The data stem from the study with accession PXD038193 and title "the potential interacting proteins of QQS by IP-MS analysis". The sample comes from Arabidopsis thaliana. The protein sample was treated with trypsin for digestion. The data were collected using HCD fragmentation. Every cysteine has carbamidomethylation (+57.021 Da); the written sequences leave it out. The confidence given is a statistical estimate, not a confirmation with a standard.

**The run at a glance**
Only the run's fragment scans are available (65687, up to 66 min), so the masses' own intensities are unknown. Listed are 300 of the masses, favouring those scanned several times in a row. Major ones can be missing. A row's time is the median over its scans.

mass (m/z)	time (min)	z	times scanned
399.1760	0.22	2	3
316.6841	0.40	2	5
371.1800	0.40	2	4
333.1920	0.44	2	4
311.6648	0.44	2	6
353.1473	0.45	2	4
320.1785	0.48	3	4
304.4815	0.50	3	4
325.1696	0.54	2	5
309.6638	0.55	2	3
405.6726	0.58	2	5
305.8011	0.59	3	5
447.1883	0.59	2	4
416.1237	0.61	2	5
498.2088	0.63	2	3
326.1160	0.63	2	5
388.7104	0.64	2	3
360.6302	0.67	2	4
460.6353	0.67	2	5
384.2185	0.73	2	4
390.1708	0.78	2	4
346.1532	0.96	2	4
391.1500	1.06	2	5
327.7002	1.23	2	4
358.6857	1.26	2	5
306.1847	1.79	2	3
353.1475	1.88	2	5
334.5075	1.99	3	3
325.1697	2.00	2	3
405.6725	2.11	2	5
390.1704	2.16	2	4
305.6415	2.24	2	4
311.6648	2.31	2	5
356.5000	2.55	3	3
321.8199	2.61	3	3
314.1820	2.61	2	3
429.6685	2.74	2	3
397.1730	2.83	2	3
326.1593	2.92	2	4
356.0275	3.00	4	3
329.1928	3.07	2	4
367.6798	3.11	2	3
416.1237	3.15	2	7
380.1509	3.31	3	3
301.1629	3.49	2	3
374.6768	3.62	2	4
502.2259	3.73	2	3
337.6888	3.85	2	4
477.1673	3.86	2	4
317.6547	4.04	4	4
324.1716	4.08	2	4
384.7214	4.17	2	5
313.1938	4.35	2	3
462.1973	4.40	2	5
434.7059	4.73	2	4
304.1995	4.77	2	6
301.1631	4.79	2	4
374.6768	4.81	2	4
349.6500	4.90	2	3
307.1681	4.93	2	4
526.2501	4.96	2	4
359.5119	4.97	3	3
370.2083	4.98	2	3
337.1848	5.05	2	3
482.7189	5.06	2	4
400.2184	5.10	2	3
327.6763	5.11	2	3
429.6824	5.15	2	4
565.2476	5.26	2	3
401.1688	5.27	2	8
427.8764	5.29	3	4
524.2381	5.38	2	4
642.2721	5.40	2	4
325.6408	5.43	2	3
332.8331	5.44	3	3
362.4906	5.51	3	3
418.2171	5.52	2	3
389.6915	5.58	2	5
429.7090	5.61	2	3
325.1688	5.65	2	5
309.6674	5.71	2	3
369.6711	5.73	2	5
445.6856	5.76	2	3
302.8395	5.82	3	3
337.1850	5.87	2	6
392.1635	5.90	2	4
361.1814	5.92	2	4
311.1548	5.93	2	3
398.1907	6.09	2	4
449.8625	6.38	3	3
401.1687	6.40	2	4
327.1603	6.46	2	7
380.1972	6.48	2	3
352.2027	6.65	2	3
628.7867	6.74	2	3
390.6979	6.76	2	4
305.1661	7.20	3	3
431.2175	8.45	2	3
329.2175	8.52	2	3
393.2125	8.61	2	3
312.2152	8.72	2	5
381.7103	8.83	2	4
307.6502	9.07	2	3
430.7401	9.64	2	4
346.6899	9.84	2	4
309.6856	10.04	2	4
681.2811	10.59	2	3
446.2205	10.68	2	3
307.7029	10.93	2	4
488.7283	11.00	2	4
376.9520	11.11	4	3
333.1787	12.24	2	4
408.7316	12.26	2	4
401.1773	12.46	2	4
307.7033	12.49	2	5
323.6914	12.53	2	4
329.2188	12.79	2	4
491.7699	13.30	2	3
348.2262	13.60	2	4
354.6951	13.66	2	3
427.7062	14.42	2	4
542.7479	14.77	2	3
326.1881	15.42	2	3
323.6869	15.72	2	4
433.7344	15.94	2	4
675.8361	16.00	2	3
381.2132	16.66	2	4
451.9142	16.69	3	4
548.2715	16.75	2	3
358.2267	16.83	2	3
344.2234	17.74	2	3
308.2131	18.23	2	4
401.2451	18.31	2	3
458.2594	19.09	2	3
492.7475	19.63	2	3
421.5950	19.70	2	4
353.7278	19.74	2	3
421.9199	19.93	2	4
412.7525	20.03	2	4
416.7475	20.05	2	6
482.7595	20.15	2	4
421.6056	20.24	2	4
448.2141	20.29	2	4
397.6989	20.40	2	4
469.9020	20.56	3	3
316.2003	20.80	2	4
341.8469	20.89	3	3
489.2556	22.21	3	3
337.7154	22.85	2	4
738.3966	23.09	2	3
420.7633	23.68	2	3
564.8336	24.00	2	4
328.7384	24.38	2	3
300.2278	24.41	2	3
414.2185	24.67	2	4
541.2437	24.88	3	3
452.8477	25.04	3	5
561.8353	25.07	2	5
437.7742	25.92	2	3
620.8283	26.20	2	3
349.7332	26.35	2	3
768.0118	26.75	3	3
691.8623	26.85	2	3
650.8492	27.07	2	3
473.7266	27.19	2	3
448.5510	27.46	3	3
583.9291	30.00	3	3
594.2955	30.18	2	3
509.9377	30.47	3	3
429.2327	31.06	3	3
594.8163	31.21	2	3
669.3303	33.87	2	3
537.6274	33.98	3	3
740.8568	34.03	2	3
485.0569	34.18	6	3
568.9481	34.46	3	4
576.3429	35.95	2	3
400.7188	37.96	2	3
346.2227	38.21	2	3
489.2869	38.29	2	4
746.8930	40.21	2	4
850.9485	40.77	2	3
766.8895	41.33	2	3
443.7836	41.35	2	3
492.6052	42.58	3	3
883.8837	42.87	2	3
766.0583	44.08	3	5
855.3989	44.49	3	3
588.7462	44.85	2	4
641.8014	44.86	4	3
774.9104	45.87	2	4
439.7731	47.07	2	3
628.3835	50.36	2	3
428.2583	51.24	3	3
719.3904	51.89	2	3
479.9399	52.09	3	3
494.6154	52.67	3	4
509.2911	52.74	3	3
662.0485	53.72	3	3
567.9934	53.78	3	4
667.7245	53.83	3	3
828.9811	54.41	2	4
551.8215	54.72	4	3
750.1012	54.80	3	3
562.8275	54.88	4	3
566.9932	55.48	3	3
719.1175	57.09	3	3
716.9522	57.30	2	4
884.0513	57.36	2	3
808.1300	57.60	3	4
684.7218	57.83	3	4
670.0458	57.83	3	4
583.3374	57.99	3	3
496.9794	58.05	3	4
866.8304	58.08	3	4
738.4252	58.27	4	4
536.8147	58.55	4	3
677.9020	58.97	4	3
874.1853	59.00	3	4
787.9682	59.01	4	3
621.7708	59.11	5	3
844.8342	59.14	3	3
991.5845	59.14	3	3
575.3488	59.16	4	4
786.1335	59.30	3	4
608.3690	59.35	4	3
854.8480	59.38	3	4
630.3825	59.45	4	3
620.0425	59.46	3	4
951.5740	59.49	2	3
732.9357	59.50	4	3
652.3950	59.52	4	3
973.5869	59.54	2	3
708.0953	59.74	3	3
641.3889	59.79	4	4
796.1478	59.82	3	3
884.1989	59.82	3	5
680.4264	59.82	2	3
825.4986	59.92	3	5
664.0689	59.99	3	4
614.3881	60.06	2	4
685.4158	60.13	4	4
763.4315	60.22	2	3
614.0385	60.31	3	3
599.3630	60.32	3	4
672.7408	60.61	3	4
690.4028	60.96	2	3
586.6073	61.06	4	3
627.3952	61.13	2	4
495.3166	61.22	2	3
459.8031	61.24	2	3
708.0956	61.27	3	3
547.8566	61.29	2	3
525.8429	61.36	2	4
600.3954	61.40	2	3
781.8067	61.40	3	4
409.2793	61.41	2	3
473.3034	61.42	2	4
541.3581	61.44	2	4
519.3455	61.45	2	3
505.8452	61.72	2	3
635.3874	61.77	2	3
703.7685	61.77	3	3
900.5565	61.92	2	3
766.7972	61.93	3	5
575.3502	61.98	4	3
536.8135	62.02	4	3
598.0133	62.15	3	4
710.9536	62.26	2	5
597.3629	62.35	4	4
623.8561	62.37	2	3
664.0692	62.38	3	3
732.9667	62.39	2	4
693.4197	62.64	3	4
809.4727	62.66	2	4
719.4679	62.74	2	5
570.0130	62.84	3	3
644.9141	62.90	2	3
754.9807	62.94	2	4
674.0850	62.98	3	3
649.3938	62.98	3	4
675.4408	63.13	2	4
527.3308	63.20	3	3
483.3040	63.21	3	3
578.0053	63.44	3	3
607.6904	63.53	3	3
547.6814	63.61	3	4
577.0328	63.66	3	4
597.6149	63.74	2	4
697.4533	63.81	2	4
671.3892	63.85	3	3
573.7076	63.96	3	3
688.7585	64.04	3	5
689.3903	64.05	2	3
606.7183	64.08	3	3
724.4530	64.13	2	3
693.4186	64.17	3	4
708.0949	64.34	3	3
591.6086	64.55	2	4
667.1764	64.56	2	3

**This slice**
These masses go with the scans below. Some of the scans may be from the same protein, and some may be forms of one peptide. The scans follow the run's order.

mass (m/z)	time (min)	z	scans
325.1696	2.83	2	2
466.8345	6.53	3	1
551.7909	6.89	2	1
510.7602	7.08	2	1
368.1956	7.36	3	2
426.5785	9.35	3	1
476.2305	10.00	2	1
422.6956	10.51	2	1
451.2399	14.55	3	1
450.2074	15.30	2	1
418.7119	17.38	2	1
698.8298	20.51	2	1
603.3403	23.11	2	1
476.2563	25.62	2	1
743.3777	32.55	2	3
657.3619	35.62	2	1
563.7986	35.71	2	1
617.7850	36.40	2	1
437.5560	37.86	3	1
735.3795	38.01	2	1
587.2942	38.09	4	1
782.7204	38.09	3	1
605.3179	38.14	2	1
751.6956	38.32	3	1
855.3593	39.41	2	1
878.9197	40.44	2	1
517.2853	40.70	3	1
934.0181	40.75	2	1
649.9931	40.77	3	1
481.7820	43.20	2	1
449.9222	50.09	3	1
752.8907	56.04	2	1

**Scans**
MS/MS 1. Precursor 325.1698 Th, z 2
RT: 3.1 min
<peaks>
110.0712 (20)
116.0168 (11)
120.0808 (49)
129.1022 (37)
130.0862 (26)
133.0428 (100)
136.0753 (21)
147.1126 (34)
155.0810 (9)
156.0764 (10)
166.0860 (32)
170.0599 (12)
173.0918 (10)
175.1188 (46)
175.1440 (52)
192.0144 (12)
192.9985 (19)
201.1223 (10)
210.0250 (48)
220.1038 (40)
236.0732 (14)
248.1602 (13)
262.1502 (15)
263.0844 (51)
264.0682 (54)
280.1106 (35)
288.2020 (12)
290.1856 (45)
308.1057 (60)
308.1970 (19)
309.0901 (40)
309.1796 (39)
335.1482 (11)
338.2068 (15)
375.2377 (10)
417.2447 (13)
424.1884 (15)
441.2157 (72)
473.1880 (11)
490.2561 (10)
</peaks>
Matched peaks: y1-H2O = 129.1022, y1-NH3 = 130.0862, y1 = 147.1126, y4-NH3²⁺ = 173.0918, y2 = 248.1602
Candidates:
#1 MVGGGTK, high, 90%
From: Putative phospholipid-transporting ATPase 9 (ALA9, Q9SX33)

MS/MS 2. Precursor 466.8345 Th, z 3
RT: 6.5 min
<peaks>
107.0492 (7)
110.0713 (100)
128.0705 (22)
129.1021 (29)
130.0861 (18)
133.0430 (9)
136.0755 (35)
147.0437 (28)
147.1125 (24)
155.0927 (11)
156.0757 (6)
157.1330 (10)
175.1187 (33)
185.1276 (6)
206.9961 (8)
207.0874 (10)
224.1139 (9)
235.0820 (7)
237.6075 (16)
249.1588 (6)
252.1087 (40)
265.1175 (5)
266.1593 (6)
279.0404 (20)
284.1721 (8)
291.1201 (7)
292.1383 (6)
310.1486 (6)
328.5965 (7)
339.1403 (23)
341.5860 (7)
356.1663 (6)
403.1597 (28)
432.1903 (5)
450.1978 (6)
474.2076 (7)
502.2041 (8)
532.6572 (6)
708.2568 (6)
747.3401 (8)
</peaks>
Matched peaks: nothing assigned
Candidates: no peptide assigned

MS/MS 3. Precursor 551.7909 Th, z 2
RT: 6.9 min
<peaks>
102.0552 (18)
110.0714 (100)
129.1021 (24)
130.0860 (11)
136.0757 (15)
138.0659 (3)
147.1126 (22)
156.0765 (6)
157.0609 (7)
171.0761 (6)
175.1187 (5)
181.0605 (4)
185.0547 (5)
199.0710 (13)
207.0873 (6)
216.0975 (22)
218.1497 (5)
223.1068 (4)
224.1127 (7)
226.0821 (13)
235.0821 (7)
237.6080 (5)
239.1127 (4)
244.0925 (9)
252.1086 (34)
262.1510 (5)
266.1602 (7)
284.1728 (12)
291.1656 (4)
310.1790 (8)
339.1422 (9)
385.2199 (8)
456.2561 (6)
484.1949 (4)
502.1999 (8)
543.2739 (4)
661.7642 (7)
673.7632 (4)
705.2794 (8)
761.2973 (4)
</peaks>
Matched peaks: E immonium = 102.0552, y1-H2O = 129.1021, y1-NH3 = 130.0860, y1 = 147.1126, y2 = 218.1497, b3 = 385.2199, p-NH3²⁺ = 543.2739
Candidates:
#1 KQQEEELAK, high, 90%
From: 26S proteasome non-ATPase regulatory subunit 3 homolog A (RPN3A, Q9LNU4) (or a close relative)

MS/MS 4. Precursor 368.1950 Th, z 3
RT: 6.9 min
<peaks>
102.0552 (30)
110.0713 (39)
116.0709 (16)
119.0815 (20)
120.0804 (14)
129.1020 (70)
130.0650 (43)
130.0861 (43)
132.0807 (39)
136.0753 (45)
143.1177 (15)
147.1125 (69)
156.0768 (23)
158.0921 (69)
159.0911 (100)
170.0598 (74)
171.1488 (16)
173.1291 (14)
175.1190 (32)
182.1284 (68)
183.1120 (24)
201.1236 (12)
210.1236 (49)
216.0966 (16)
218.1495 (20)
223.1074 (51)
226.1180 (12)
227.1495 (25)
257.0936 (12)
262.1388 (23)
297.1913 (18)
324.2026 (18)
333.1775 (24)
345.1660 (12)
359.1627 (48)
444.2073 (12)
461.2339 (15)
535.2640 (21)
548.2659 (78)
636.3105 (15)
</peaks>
Matched peaks: E immonium = 102.0552, b2-H2O²⁺ = 120.0804, y1-H2O = 129.1020, y1-NH3 = 130.0861, y1 = 147.1125, y2-NH3 = 201.1236, y2 = 218.1495
Candidates:
#1 KQQEEELAK, high, 90%
From: 26S proteasome non-ATPase regulatory subunit 3 homolog A (RPN3A, Q9LNU4) (or a close relative)

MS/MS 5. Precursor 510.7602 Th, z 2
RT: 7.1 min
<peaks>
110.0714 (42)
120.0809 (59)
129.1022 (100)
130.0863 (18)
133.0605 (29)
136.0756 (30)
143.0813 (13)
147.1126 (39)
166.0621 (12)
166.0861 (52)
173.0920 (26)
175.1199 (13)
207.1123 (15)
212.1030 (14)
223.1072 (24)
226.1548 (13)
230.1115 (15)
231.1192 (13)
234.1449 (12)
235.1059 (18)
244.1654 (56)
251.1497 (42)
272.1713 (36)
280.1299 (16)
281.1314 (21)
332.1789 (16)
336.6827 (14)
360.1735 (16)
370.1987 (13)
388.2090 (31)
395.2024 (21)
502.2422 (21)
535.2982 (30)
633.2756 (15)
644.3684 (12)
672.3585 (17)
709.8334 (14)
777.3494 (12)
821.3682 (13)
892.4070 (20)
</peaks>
Matched peaks: y1-H2O = 129.1022, y1-NH3 = 130.0863, y1 = 147.1126, y2-H2O = 226.1548, y2 = 244.1654, p-NH3²⁺ = 502.2422, b7 = 777.3494, y7 = 821.3682, y8 = 892.4070
Candidates:
#1 KAESETMPK, high, 90%
From: ATP sulfurylase 2 (APS2, Q43870)

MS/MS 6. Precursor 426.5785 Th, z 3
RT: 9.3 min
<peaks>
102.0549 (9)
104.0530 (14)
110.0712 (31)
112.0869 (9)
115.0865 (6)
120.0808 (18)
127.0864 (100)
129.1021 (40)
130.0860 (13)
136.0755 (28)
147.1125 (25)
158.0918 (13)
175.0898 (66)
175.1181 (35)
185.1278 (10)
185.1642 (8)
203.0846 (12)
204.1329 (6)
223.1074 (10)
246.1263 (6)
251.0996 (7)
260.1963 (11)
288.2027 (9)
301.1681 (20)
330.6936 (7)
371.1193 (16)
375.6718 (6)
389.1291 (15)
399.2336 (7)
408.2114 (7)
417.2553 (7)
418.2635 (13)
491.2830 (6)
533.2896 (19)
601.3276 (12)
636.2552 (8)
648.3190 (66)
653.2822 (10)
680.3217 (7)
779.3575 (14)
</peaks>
Matched peaks: E immonium = 102.0549, H immonium = 110.0712, y1-H2O = 129.1021, y1-NH3 = 130.0860, y1 = 147.1125, y5 = 491.2830
Candidates:
#1 HPKPEVVSVASK, low, 60%
From: Signal peptidase complex subunit 1 (At2g22425, Q944J0), if the peptide is right
Likely co-fragmented peptide: AMDDSAIK, charge 2, m/z 425.70; its peaks: b2 = 203.0846, y2 = 260.1963, y4 = 418.2635, y5 = 533.2896, y6 = 648.3190, y7 = 779.3575

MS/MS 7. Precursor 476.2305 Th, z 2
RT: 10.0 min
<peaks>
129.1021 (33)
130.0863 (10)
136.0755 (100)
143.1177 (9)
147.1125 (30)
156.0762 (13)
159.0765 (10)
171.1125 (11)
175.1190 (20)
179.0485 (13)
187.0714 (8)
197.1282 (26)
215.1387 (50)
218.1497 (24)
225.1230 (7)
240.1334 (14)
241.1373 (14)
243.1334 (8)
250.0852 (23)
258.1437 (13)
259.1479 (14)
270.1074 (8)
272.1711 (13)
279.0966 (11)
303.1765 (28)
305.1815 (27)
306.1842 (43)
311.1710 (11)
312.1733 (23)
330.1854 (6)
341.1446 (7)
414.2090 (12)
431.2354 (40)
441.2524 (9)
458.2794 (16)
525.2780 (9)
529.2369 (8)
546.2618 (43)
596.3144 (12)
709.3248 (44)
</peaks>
Matched peaks: Y immonium = 136.0755, y1 = 175.1190, a2 = 215.1387, b2-H2O = 225.1230, b2 = 243.1334, int. YD = 279.0966, y3 = 303.1765, y4-NH3 = 414.2090, y4 = 431.2354, y5-NH3 = 529.2369, y5 = 546.2618, y6 = 709.3248
Candidates:
#1 ELYDQGAR, very high, 99%
From: GDSL esterase/lipase EXL4 (EXL4, Q0WUV7)

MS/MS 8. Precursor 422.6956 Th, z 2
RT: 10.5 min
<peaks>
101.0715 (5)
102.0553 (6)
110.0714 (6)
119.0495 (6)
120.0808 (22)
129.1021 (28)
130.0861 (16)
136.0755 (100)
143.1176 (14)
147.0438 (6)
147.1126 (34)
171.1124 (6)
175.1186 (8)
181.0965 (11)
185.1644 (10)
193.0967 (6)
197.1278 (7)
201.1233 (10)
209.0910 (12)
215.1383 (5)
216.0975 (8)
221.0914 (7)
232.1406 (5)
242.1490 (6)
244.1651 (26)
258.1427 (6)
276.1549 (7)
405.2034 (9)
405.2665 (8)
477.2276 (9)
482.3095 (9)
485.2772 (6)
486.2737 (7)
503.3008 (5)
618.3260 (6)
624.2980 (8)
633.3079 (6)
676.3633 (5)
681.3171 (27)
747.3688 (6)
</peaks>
Matched peaks: E immonium = 102.0553, F immonium = 120.0808, y1-H2O = 129.1021, y1-NH3 = 130.0861, Y immonium = 136.0755, y1 = 147.1126, a2 = 193.0967, b2 = 221.0914, y2-H2O = 258.1427, y2 = 276.1549, y4 = 477.2276, y5 = 624.2980, y6 = 681.3171
Candidates:
#1 YGFSNEK, very high, 99%
From: GDSL esterase/lipase EXL4 (EXL4, Q0WUV7)

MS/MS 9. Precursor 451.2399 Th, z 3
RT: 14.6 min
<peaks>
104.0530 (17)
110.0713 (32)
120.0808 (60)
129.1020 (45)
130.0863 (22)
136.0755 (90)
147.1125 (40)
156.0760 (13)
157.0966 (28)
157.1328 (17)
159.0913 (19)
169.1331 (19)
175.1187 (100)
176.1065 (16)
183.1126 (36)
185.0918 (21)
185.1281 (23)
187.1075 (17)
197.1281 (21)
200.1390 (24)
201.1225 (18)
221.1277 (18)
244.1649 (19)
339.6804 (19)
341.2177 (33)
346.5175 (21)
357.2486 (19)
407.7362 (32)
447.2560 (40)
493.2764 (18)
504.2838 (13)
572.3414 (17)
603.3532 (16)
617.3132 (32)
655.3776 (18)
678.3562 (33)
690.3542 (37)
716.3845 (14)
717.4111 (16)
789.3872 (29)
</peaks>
Matched peaks: H immonium = 110.0713, y1-H2O = 129.1020, y1-NH3 = 130.0863, Y immonium = 136.0755, y1 = 147.1125, a2 = 200.1390, y2 = 244.1649, y6²⁺ = 339.6804, y9³⁺ = 346.5175, b5-H2O = 493.2764, y6 = 678.3562
Candidates:
#1 QVSPVYPHEAPK, low, 60%
From: NEDD8-conjugating enzyme Ubc12 (RCE1, Q9SDY5), if the peptide is right

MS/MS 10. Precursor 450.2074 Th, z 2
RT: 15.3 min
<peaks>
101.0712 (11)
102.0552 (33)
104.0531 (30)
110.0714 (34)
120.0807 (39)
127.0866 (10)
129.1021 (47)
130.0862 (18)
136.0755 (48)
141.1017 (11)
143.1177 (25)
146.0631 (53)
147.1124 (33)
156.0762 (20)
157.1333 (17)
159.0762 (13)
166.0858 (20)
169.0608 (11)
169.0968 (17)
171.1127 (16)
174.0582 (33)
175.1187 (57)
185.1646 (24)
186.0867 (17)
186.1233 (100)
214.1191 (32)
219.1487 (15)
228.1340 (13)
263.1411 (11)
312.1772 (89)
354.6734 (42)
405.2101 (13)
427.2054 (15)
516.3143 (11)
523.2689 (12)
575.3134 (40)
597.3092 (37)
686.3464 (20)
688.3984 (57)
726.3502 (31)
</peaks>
Matched peaks: E immonium = 102.0552, M immonium = 104.0531, H immonium = 110.0714, a1 = 146.0631, b1 = 174.0582, y1 = 175.1187, y2 = 312.1772, y6-H2O²⁺ = 354.6734, y3 = 427.2054, y5 = 597.3092, y6 = 726.3502
Candidates:
#1 [Acetyl]-MEGIDHR, very high, 99%
From: soluble epoxide hydrolase (AXX17_At3g05170, A0A178VGW9)

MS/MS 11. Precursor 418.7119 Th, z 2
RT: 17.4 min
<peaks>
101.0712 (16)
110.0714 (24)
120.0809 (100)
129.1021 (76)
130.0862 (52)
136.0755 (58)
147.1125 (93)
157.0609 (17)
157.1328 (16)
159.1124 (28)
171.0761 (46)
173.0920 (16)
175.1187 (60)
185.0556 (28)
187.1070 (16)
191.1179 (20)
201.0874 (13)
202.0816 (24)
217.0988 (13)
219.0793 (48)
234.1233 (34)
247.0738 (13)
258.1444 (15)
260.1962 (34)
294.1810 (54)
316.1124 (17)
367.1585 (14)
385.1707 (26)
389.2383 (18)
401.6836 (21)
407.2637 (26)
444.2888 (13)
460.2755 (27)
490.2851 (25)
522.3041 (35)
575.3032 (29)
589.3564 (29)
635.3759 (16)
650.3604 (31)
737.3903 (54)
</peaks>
Matched peaks: F immonium = 120.0809, y1-H2O = 129.1021, y1-NH3 = 130.0862, y1 = 147.1125, a2 = 234.1233, y2 = 260.1962, int. DAE = 316.1124, y3 = 389.2383, y4 = 460.2755, y5 = 575.3032
Candidates:
#1 NFDAELK, very high, 99%
From: DUF1216 domain-containing protein (At3g28840, A0A654FBL0)

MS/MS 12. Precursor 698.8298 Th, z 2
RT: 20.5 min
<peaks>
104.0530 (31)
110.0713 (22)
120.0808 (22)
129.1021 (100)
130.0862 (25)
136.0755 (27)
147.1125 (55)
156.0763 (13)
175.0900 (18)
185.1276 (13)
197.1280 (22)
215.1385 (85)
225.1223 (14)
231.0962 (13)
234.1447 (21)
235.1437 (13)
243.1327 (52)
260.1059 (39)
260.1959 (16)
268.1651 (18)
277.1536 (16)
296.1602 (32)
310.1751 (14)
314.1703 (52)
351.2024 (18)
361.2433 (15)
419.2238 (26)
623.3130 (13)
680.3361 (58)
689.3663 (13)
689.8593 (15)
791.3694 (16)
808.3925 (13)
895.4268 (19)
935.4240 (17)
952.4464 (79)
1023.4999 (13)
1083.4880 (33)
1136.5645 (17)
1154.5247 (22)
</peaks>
Matched peaks: M immonium = 104.0530, F immonium = 120.0808, y1-H2O = 129.1021, y1-NH3 = 130.0862, y1 = 147.1125, int. LA = 185.1276, a2 = 215.1385, b2-H2O = 225.1223, y2 = 234.1447, b2 = 243.1327, int. AMG = 260.1059, b3-H2O = 296.1602, b3 = 314.1703, y4 = 419.2238, y6 = 623.3130, y7 = 680.3361, y8-NH3 = 791.3694, y8 = 808.3925, y9 = 895.4268, y10-NH3 = 935.4240, y10 = 952.4464, y11 = 1083.4880, y12 = 1154.5247
Candidates:
#1 ELAMGSQGGFGQSK, very high, 99%
From: AP-4 complex subunit epsilon (At1g31730, Q8L7A9)

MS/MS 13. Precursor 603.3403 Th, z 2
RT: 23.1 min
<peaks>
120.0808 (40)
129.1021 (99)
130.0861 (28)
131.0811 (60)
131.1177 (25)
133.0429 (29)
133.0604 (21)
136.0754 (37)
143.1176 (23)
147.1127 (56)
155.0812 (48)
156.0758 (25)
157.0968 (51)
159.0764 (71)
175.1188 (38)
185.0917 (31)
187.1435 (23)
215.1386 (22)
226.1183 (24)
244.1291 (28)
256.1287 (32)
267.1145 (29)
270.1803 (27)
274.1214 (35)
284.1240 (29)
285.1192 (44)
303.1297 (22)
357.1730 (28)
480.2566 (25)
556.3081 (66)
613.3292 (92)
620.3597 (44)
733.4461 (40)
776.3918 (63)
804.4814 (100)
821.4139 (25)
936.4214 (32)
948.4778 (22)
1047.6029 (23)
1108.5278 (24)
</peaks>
Matched peaks: y1-H2O = 129.1021, y1-NH3 = 130.0861, a2 = 131.0811, y1 = 147.1127, b2 = 159.0764, int. SGV-H2O = 226.1183, int. SGV = 244.1291, b4-H2O = 285.1192, b4 = 303.1297, y6 = 620.3597, y7 = 733.4461, y8 = 804.4814, y11 = 1047.6029
Candidates:
#1 SASGVALTSTALK, very high, 99%
From: Mitochondrial outer membrane protein porin 2 (VDAC2, Q9FJX3)

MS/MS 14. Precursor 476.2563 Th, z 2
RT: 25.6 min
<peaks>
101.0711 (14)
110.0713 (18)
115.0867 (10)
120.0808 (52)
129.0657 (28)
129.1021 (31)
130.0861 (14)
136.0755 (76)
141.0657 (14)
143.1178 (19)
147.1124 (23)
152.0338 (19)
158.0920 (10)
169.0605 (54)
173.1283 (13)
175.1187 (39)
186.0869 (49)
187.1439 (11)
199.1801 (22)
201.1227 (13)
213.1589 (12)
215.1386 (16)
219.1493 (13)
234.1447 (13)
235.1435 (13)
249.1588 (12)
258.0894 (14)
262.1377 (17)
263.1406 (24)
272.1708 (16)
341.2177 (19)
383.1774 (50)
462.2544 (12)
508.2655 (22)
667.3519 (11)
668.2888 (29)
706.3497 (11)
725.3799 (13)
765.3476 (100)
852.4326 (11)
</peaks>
Matched peaks: Q immonium = 101.0711, F immonium = 120.0808, a2 = 129.1021, y1-NH3 = 158.0920, y1 = 175.1187, y2 = 272.1708, y5 = 667.3519, y7 = 852.4326
Candidates:
#1 VGQTFFPR, moderate, 70%
From: NEDD8-conjugating enzyme Ubc12 (RCE1, Q9SDY5), if the peptide is right

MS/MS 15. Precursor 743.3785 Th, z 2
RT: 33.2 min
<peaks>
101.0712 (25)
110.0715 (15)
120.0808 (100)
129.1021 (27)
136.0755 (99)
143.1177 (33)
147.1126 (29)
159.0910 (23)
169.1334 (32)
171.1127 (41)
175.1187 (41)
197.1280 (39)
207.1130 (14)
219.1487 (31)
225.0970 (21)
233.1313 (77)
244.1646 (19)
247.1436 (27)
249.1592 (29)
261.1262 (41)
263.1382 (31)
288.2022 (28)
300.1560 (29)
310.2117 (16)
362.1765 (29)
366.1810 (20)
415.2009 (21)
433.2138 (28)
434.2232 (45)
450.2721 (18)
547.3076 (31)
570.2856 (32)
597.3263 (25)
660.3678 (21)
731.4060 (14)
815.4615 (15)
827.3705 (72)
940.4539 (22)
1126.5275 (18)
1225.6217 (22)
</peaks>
Matched peaks: y1-H2O = 129.1021, y1 = 147.1126, b2-CH4SO = 197.1280, a2 = 233.1313, b2 = 261.1262, b3 = 362.1765, b4-H2O = 415.2009, b4 = 433.2138, y5 = 570.2856, y7 = 827.3705, y8 = 940.4539, y11 = 1225.6217
Candidates:
#1 M[Oxidation]ITAIIPCPNPDK, very high, 99%
From: GDSL esterase/lipase EXL4 (EXL4, Q0WUV7)

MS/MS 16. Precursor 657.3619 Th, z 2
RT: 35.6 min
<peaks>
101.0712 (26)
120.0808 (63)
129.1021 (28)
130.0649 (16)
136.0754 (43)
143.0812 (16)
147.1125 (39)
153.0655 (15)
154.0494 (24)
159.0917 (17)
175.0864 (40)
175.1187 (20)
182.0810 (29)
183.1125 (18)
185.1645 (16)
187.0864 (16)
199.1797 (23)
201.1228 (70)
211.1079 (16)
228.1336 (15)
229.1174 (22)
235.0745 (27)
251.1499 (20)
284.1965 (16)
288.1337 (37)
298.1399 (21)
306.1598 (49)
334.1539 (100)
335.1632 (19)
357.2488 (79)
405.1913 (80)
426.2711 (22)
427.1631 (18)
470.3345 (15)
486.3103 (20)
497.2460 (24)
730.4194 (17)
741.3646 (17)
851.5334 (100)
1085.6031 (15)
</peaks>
Matched peaks: y1-H2O = 129.1021, y1 = 147.1125, a2 = 201.1228, b2-H2O = 211.1079, b2 = 229.1174, int. GLL = 284.1965, b3-H2O = 298.1399, y3 = 357.2488, y8²⁺ = 426.2711, y4 = 470.3345, y8 = 851.5334, y10 = 1085.6031
Candidates:
#1 EVSM[Oxidation]PNGLLPLK, high, 90%
From: hypothetical protein (At1g56580, A0A178WAJ6)

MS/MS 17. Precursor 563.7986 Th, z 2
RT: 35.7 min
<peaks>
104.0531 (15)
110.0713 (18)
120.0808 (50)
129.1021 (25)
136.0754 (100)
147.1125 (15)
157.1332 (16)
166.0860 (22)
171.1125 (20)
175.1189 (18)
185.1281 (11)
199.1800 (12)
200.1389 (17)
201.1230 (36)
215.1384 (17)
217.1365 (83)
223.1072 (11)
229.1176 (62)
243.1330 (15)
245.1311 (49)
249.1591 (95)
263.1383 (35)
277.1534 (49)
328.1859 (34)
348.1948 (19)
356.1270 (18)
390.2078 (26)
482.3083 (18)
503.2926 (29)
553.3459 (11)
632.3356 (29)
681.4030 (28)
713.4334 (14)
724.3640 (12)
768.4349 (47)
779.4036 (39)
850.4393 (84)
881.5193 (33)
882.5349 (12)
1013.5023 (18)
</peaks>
Matched peaks: F immonium = 120.0808, Y immonium = 136.0754, int. IA-CO = 157.1332, y1 = 175.1189, int. IA = 185.1281, int. EI-CO = 215.1384, int. EI = 243.1330, a2 = 249.1591, b2 = 277.1534, b3 = 348.1948, y4 = 390.2078, y5 = 503.2926, y6 = 632.3356, y7 = 779.4036, y8 = 850.4393, y9 = 1013.5023
Candidates:
#1 IYAFEIASGR, very high, 99%
From: AP-4 complex subunit epsilon (At1g31730, Q8L7A9)

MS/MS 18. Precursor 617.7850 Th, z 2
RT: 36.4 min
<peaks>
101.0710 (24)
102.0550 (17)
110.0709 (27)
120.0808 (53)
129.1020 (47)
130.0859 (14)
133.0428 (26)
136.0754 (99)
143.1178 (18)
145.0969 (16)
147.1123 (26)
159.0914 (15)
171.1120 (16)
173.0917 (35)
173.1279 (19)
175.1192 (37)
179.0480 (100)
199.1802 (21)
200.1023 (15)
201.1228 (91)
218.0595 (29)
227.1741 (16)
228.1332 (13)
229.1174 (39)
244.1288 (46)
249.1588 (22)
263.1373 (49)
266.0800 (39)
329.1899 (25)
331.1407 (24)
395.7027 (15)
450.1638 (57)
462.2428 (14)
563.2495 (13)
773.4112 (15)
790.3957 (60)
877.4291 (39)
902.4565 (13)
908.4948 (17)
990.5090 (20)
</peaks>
Matched peaks: E immonium = 102.0550, C(cam) immonium = 133.0428, y1 = 179.0480, a2 = 201.1228, b2 = 229.1174, y2 = 266.0800, y4 = 450.1638, y5 = 563.2495
Candidates:
#1 DISELNLPSSC, very high, 99%
From: NEDD8-conjugating enzyme Ubc12 (RCE1, Q9SDY5)

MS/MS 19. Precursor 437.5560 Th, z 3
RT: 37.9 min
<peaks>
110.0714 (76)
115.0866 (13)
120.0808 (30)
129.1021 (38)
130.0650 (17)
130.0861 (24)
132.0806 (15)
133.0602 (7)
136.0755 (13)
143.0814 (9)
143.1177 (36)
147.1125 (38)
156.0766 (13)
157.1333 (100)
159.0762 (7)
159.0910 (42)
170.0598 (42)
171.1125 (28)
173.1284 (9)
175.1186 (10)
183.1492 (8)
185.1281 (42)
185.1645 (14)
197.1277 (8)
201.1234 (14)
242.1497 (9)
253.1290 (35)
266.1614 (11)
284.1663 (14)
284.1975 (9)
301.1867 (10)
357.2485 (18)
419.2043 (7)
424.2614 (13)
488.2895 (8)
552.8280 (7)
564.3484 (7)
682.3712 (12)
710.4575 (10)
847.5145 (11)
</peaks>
Matched peaks: H immonium = 110.0714, y1-H2O = 129.1021, y1-NH3 = 130.0861, y1 = 147.1125, W immonium = 159.0910, y3 = 357.2485, y4 = 488.2895, y6 = 682.3712
Candidates:
#1 WDDLVGHMPLK, high, 90%
From: Probable alkaline/neutral invertase A, chloroplastic (INVH, Q84JL5)

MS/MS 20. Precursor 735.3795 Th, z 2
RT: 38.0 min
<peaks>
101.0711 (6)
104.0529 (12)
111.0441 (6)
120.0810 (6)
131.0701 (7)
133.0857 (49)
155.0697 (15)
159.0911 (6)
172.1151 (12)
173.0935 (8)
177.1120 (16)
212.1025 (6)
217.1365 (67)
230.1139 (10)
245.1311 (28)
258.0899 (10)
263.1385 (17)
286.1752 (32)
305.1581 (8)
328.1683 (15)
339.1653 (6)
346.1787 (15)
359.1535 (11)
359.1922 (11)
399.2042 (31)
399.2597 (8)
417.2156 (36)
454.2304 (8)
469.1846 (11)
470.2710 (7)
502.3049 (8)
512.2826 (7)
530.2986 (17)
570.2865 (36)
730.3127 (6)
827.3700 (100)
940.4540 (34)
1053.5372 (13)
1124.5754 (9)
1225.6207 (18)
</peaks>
Relative to scan 15, the neutral mass is about 16.00 Da lighter. Recurring here: that scan's y5, y7, y8 and y11. Moved by the same mass: that scan's b2 to 245.1311, b3 to 346.1787, b4 to 417.2156.
Matched peaks: M immonium = 104.0529, int. TA = 173.0935, int. PN = 212.1025, a2 = 217.1365, b2 = 245.1311, int. PC = 258.0899, int. ITA = 286.1752, b3-H2O = 328.1683, b3 = 346.1787, y3 = 359.1922, b4-H2O = 399.2042, int. ITAI = 399.2597, b4 = 417.2156, int. PCPN = 469.1846, a5 = 502.3049, b5 = 530.2986, y5 = 570.2865, y6 = 730.3127, y7 = 827.3700, y8 = 940.4540, y9 = 1053.5372, y10 = 1124.5754, y11 = 1225.6207
Candidates:
#1 MITAIIPCPNPDK, very high, 99%
From: GDSL esterase/lipase EXL4 (EXL4, Q0WUV7)

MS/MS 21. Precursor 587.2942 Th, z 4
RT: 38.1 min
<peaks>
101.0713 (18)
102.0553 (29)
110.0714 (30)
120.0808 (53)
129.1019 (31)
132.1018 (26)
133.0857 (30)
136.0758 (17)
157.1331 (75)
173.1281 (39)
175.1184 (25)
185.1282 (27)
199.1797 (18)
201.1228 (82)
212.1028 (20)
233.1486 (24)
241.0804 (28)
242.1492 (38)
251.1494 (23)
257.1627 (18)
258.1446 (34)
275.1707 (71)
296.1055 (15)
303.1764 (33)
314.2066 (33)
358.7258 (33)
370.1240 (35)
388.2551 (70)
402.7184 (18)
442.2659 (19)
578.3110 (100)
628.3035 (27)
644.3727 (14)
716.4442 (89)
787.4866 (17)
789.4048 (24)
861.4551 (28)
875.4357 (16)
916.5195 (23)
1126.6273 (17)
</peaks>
Matched peaks: nothing assigned
Candidates: not identified

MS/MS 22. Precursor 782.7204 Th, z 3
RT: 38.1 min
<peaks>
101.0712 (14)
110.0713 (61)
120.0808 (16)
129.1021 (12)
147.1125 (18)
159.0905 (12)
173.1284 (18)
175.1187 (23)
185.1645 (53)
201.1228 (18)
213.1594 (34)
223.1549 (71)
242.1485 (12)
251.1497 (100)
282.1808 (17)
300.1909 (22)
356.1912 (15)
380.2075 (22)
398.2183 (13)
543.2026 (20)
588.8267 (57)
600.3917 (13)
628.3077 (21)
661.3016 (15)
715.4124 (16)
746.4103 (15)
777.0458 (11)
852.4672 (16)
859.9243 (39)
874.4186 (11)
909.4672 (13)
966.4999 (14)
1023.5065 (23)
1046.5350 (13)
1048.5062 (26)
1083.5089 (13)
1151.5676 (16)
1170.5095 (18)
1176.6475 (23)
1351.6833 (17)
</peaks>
Matched peaks: H immonium = 110.0713, F immonium = 120.0808, y1 = 175.1187, int. VL-CO = 185.1645, int. VL = 213.1594, a2 = 223.1549, int. AAV = 242.1485, b2 = 251.1497, b3-H2O = 380.2075, b3 = 398.2183, int. PNSED = 543.2026, y11²⁺ = 588.8267, b5 = 628.3077, y7 = 715.4124, p-NH3³⁺ = 777.0458, y8 = 852.4672, y16²⁺ = 859.9243, y19²⁺ = 1048.5062, b10 = 1170.5095, y11 = 1176.6475
Candidates:
#1 HLFTEPNSEDPLNHDAAAVLR, high, 90%
From: NEDD8-conjugating enzyme Ubc12 (RCE1, Q9SDY5)

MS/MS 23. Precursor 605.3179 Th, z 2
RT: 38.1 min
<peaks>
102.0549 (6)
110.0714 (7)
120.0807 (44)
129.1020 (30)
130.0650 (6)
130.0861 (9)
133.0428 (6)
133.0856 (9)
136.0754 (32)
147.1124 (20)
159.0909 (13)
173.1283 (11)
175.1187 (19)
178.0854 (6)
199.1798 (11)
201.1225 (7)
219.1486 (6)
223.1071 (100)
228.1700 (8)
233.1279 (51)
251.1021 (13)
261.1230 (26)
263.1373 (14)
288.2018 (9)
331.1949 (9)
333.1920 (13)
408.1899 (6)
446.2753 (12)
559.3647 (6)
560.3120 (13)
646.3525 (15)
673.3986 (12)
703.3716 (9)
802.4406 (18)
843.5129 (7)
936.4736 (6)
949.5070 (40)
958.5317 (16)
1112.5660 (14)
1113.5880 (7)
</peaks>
Matched peaks: E immonium = 102.0549, F immonium = 120.0807, Y immonium = 136.0754, y1 = 175.1187, a2 = 233.1279, b2 = 261.1230, b3 = 408.1899, y5 = 560.3120, y6 = 673.3986, y7 = 802.4406, y8 = 949.5070, y9 = 1112.5660
Candidates:
#1 PYFELTNAVR, very high, 99%
From: 26S proteasome non-ATPase regulatory subunit 3 homolog A (RPN3A, Q9LNU4) (or a close relative)

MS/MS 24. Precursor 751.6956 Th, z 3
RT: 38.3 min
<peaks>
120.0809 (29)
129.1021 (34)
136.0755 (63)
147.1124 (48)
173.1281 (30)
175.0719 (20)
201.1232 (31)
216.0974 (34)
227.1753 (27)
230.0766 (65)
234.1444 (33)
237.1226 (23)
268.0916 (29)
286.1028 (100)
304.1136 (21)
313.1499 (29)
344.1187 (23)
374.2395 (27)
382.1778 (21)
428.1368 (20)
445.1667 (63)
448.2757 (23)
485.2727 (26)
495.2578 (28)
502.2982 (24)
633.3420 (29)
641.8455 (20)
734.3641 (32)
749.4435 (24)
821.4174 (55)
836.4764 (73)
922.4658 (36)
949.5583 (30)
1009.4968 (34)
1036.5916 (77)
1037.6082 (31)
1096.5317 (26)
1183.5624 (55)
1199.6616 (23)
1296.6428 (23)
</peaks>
Matched peaks: y1-H2O = 129.1021, y1 = 147.1124, b2 = 230.0766, int. NTP = 313.1499, b3 = 344.1187, y3 = 374.2395, b4-NH3 = 428.1368, b4 = 445.1667, y4-NH3 = 485.2727, y4 = 502.2982, y5 = 633.3420, y7 = 821.4174, y8 = 922.4658, y9 = 1009.4968, y10 = 1096.5317, y11 = 1183.5624, y12 = 1296.6428
Candidates:
#1 DNNTPSQSIISSSTSTMQNLK, very high, 99%
From: 26S proteasome non-ATPase regulatory subunit 3 homolog A (RPN3A, Q9LNU4)

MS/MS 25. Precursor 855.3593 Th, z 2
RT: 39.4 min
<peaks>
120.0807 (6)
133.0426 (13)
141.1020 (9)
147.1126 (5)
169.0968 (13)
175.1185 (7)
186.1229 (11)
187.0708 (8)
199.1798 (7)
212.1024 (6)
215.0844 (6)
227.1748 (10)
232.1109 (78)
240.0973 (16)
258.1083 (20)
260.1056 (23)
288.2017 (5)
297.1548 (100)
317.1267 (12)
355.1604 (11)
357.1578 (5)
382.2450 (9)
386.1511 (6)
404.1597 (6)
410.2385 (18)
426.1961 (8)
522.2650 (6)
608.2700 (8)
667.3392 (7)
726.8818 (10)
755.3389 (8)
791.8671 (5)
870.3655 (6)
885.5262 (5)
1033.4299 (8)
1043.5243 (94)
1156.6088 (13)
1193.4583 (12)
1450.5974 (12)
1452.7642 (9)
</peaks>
Matched peaks: F immonium = 120.0807, a1 = 133.0426, y1 = 147.1126, a2 = 232.1109, b2 = 260.1056, b3 = 317.1267, b4-H2O = 386.1511, b4 = 404.1597, y5 = 608.2700, y6 = 755.3389, y7 = 870.3655, y8 = 1033.4299, y9 = 1193.4583, y12 = 1450.5974
Candidates:
#1 CVGSLCYDFSNMEK, high, 90%
From: Serine carboxypeptidase-like 49 (SCPL49, P32826)

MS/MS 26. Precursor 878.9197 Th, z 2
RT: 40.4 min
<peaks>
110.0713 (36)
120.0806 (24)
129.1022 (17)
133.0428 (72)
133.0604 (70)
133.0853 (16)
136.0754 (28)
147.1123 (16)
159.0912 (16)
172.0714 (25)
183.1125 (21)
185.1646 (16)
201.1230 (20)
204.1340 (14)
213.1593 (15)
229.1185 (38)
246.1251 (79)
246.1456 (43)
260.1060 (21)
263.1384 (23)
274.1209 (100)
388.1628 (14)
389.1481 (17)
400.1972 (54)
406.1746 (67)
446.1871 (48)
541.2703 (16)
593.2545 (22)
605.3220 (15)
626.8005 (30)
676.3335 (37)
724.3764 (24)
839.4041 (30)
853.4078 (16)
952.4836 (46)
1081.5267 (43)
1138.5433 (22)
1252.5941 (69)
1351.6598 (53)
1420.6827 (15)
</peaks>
Matched peaks: H immonium = 110.0713, C(cam) immonium = 133.0428, y1 = 133.0604, Y immonium = 136.0754, int. GN = 172.0714, y2-NH3 = 229.1185, int. CL-CO = 246.1251, y2 = 246.1456, int. VC = 260.1060, b2 = 263.1384, int. CL = 274.1209, y3-H2O = 388.1628, y3-NH3 = 389.1481, b3 = 400.1972, y3 = 406.1746, b9²⁺ = 541.2703, b11²⁺ = 626.8005, b12²⁺ = 676.3335, b6 = 724.3764, b7 = 839.4041, b8 = 952.4836, b9 = 1081.5267, b10 = 1138.5433, b11 = 1252.5941, b12 = 1351.6598
Candidates:
#1 VYHPNIDLEGNVCLN, very high, 99%
From: NEDD8-conjugating enzyme Ubc12 (RCE1, Q9SDY5) (or a close relative)

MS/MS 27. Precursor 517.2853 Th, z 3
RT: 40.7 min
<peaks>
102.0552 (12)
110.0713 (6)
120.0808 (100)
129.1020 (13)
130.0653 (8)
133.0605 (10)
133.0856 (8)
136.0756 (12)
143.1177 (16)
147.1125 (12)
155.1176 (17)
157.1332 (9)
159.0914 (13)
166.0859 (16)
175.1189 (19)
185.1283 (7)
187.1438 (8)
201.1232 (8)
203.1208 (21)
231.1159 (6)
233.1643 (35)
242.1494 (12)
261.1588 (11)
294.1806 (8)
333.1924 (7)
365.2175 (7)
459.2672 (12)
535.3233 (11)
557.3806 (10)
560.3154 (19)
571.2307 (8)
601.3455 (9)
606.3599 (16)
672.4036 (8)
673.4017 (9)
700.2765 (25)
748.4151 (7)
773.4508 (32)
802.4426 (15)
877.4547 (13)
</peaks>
Relative to scan 23, the neutral mass is about 340.21 Da heavier. The peaks in common include scan 23's y1, y5, y6 and y7. Moved by the same mass: that scan's b2 to 601.3455 (b5 here), b3 to 748.4151 (b6 here).
Matched peaks: E immonium = 102.0552, F immonium = 120.0808, Y immonium = 136.0756, a2 = 157.1332, y1 = 175.1189, b2 = 185.1283, y4 = 459.2672, y5 = 560.3154, b5 = 601.3455, y6 = 673.4017, b6 = 748.4151, y7 = 802.4426, b7 = 877.4547
Candidates:
#1 ALRPYFELTNAVR, very high, 99%
From: 26S proteasome non-ATPase regulatory subunit 3 homolog A (RPN3A, Q9LNU4)

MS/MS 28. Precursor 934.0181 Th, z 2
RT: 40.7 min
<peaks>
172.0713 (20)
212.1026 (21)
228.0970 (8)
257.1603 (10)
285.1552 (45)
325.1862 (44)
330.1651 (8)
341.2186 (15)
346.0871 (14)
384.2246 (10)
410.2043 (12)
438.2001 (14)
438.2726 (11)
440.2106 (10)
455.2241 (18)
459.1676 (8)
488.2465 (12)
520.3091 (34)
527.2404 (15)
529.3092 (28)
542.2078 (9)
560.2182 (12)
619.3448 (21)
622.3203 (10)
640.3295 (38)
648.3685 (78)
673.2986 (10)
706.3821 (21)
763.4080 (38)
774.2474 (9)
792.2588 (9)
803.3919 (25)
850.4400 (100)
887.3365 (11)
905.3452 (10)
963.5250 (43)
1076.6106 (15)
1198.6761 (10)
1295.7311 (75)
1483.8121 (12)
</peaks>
Matched peaks: b2 = 172.0713, a3 = 257.1603, b3 = 285.1552, b4 = 384.2246, int. PPTSG = 440.2106, y5 = 529.3092, y13²⁺ = 648.3685, y12 = 1198.6761, y13 = 1295.7311, y15 = 1483.8121
Candidates:
#1 GNIVSTPPTSGTILPGVTR, high, 90%
From: Branched-chain-amino-acid aminotransferase 6 (BCAT6, Q9LPM9)

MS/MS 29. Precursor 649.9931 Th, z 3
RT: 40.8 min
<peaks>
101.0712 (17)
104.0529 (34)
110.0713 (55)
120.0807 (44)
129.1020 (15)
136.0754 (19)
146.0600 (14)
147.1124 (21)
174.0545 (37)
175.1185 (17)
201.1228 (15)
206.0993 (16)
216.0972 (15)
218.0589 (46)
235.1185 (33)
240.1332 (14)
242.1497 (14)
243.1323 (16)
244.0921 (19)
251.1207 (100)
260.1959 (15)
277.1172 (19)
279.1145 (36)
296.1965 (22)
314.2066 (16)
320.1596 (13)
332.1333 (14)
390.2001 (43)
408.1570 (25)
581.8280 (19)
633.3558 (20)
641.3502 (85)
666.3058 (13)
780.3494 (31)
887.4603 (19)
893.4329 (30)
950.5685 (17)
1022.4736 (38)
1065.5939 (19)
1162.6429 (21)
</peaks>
Matched peaks: Q immonium = 101.0712, H immonium = 110.0713, F immonium = 120.0807, y1-H2O = 129.1020, y1 = 147.1124, b2 = 218.0589, y9 = 887.4603
Candidates:
#1 GCLQFVQDISGTTHVTGK, low, 60%
From: Superoxide dismutase [Cu-Zn] 3 (CSD3, Q9FK60), if the peptide is right
Likely co-fragmented peptide: MFEINFENEK, charge 2, m/z 650.80; its peaks: b2 = 279.1145, y3 = 390.2001, b3 = 408.1570, y5 = 666.3058, y6 = 780.3494, y7 = 893.4329, y8 = 1022.4736

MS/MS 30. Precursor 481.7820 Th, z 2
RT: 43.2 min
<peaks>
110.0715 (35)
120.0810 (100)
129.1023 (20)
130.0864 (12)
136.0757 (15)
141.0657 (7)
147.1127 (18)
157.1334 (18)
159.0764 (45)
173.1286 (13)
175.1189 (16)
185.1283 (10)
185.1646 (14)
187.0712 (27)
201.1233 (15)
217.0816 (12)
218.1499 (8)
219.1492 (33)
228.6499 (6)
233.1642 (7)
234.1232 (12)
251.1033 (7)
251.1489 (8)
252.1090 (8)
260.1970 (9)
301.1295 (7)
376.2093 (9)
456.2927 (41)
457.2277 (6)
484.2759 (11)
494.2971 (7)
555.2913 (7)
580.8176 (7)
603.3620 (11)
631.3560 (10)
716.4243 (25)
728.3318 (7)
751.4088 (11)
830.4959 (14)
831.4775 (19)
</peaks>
Matched peaks: F immonium = 120.0810, y1-H2O = 129.1023, y1-NH3 = 130.0864, y1 = 147.1127, a2 = 219.1492, y2 = 260.1970, int. DVLE = 457.2277, y6 = 716.4243
Candidates:
#1 FVDVLELK, high, 90%
From: DUF1216 domain-containing protein (At3g28840, A0A654FBL0)

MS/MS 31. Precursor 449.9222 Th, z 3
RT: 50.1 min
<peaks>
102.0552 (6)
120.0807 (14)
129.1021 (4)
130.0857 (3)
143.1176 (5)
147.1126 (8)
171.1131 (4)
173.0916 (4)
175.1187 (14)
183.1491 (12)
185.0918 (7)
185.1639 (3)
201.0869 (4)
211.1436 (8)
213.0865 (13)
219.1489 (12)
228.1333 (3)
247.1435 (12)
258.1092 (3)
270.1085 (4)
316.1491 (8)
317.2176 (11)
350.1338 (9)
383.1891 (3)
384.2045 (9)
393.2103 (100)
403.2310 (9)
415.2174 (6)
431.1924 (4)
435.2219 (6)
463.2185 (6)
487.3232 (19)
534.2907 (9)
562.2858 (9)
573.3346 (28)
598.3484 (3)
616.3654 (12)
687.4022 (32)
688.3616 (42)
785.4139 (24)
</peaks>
Matched peaks: E immonium = 102.0552, F immonium = 120.0807, y1-H2O = 129.1021, y1-NH3 = 130.0857, y1 = 147.1126, a2 = 219.1489, int. GLG = 228.1333, b2 = 247.1435, int. AEG = 258.1092, int. SDI = 316.1491, y3 = 317.2176, int. FSD = 350.1338, int. SDIV = 415.2174, b4-H2O = 431.1924, int. FSDI = 463.2185, y5 = 487.3232, a5 = 534.2907, b5 = 562.2858, y6-H2O = 598.3484, y6 = 616.3654, y7 = 687.4022
Candidates:
#1 VFSDIVAEGLGIK, very high, 99%
From: GDSL esterase/lipase EXL4 (EXL4, Q0WUV7)

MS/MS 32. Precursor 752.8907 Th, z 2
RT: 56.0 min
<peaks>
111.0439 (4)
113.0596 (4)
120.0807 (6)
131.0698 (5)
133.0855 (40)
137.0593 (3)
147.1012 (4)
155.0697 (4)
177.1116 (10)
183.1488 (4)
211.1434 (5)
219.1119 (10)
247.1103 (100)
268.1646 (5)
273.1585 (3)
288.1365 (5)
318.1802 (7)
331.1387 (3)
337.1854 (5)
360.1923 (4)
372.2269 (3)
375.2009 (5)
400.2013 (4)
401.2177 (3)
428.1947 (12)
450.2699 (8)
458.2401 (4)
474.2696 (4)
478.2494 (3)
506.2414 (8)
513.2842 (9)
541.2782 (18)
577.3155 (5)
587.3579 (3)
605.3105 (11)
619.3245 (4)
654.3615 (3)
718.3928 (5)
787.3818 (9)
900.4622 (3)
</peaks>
Matched peaks: F immonium = 120.0807, int. IP-CO = 183.1488, int. IP = 211.1434, b2 = 219.1119, y2 = 247.1103, int. PLG = 268.1646, int. VMG = 288.1365, b3 = 318.1802, y3 = 360.1923, int. MGVI = 401.2177, int. PLGC = 428.1947, a5 = 478.2494, b5 = 506.2414, int. PLGCL = 541.2782, a6 = 577.3155, b6 = 605.3105, b7 = 718.3928, y7 = 787.3818, y8 = 900.4622
Candidates:
#1 FAVMGVIPLGCLPM, very high, 99%
From: GDSL esterase/lipase EXL4 (EXL4, Q0WUV7) (or a close relative)

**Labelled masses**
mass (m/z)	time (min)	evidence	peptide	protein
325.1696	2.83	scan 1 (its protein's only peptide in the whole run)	MVGGGTK	ALA9 (rests on one peptide)
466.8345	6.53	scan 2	unassigned	-
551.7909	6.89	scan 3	KQQEEELAK	RPN3A (or a close relative)
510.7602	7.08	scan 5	KAESETMPK	APS2
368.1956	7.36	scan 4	KQQEEELAK	RPN3A (or a close relative)
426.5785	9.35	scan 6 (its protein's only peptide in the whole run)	HPKPEVVSVASK (uncertain)	At2g22425, if the peptide is right (rests on one peptide)
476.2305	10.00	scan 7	ELYDQGAR	EXL4
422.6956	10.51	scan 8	YGFSNEK	EXL4
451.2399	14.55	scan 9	QVSPVYPHEAPK (uncertain)	RCE1, if the peptide is right
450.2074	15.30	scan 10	[Acetyl]-MEGIDHR	soluble epoxide hydrolase (A0A178VGW9)
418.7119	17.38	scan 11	NFDAELK	DUF1216 domain-containing protein (A0A654FBL0)
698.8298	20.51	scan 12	ELAMGSQGGFGQSK	At1g31730
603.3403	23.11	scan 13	SASGVALTSTALK	VDAC2
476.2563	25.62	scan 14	VGQTFFPR (uncertain)	RCE1, if the peptide is right
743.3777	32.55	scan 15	M[Oxidation]ITAIIPCPNPDK	EXL4
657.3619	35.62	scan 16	EVSM[Oxidation]PNGLLPLK	hypothetical protein (A0A178WAJ6)
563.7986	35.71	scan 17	IYAFEIASGR	At1g31730
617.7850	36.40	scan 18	DISELNLPSSC	RCE1
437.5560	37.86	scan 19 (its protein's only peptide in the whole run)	WDDLVGHMPLK	INVH (rests on one peptide)
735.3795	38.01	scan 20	MITAIIPCPNPDK	EXL4
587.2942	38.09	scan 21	unassigned	-
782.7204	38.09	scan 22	HLFTEPNSEDPLNHDAAAVLR	RCE1
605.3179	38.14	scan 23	PYFELTNAVR	RPN3A (or a close relative)
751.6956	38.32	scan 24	DNNTPSQSIISSSTSTMQNLK	RPN3A
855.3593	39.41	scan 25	CVGSLCYDFSNMEK	SCPL49
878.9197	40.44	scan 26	VYHPNIDLEGNVCLN	RCE1 (or a close relative)
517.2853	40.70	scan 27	ALRPYFELTNAVR	RPN3A
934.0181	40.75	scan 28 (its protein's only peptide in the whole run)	GNIVSTPPTSGTILPGVTR	BCAT6 (rests on one peptide)
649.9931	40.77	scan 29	GCLQFVQDISGTTHVTGK (uncertain)	CSD3, if the peptide is right
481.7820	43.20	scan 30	FVDVLELK	DUF1216 domain-containing protein (A0A654FBL0)
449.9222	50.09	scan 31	VFSDIVAEGLGIK	EXL4
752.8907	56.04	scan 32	FAVMGVIPLGCLPM	EXL4 (or a close relative)

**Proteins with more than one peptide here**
- Scans 3, 4, 23, 24 and 27: 4 peptides of 26S proteasome non-ATPase regulatory subunit 3 homolog A (RPN3A, Q9LNU4). These scans cover residues 9-29, 309-321 and 470-478 of its 488 residues. 2 of the peptides could also come from a close relative.
- Scans 7, 8, 15, 20, 31 and 32: 5 peptides of GDSL esterase/lipase EXL4 (EXL4, Q0WUV7). These scans cover residues 74-86, 203-210, 212-225, 289-295 and 301-313 of its 343 residues. 1 of the peptides could also come from a close relative.
- Scans 11 and 30: 2 peptides of DUF1216 domain-containing protein (At3g28840, A0A654FBL0). These scans cover residues 53-60 and 89-95 of its 391 residues.
- Scans 12 and 17: 2 peptides of AP-4 complex subunit epsilon (At1g31730, Q8L7A9). These scans cover residues 10-23 and 550-559 of its 938 residues.
- Scans 18, 22 and 26: 3 peptides of NEDD8-conjugating enzyme Ubc12 (RCE1, Q9SDY5). These scans cover residues 38-48, 101-115 and 136-156 of its 184 residues. 1 of the peptides could also come from a close relative. Scans 9 and 14 may belong here too.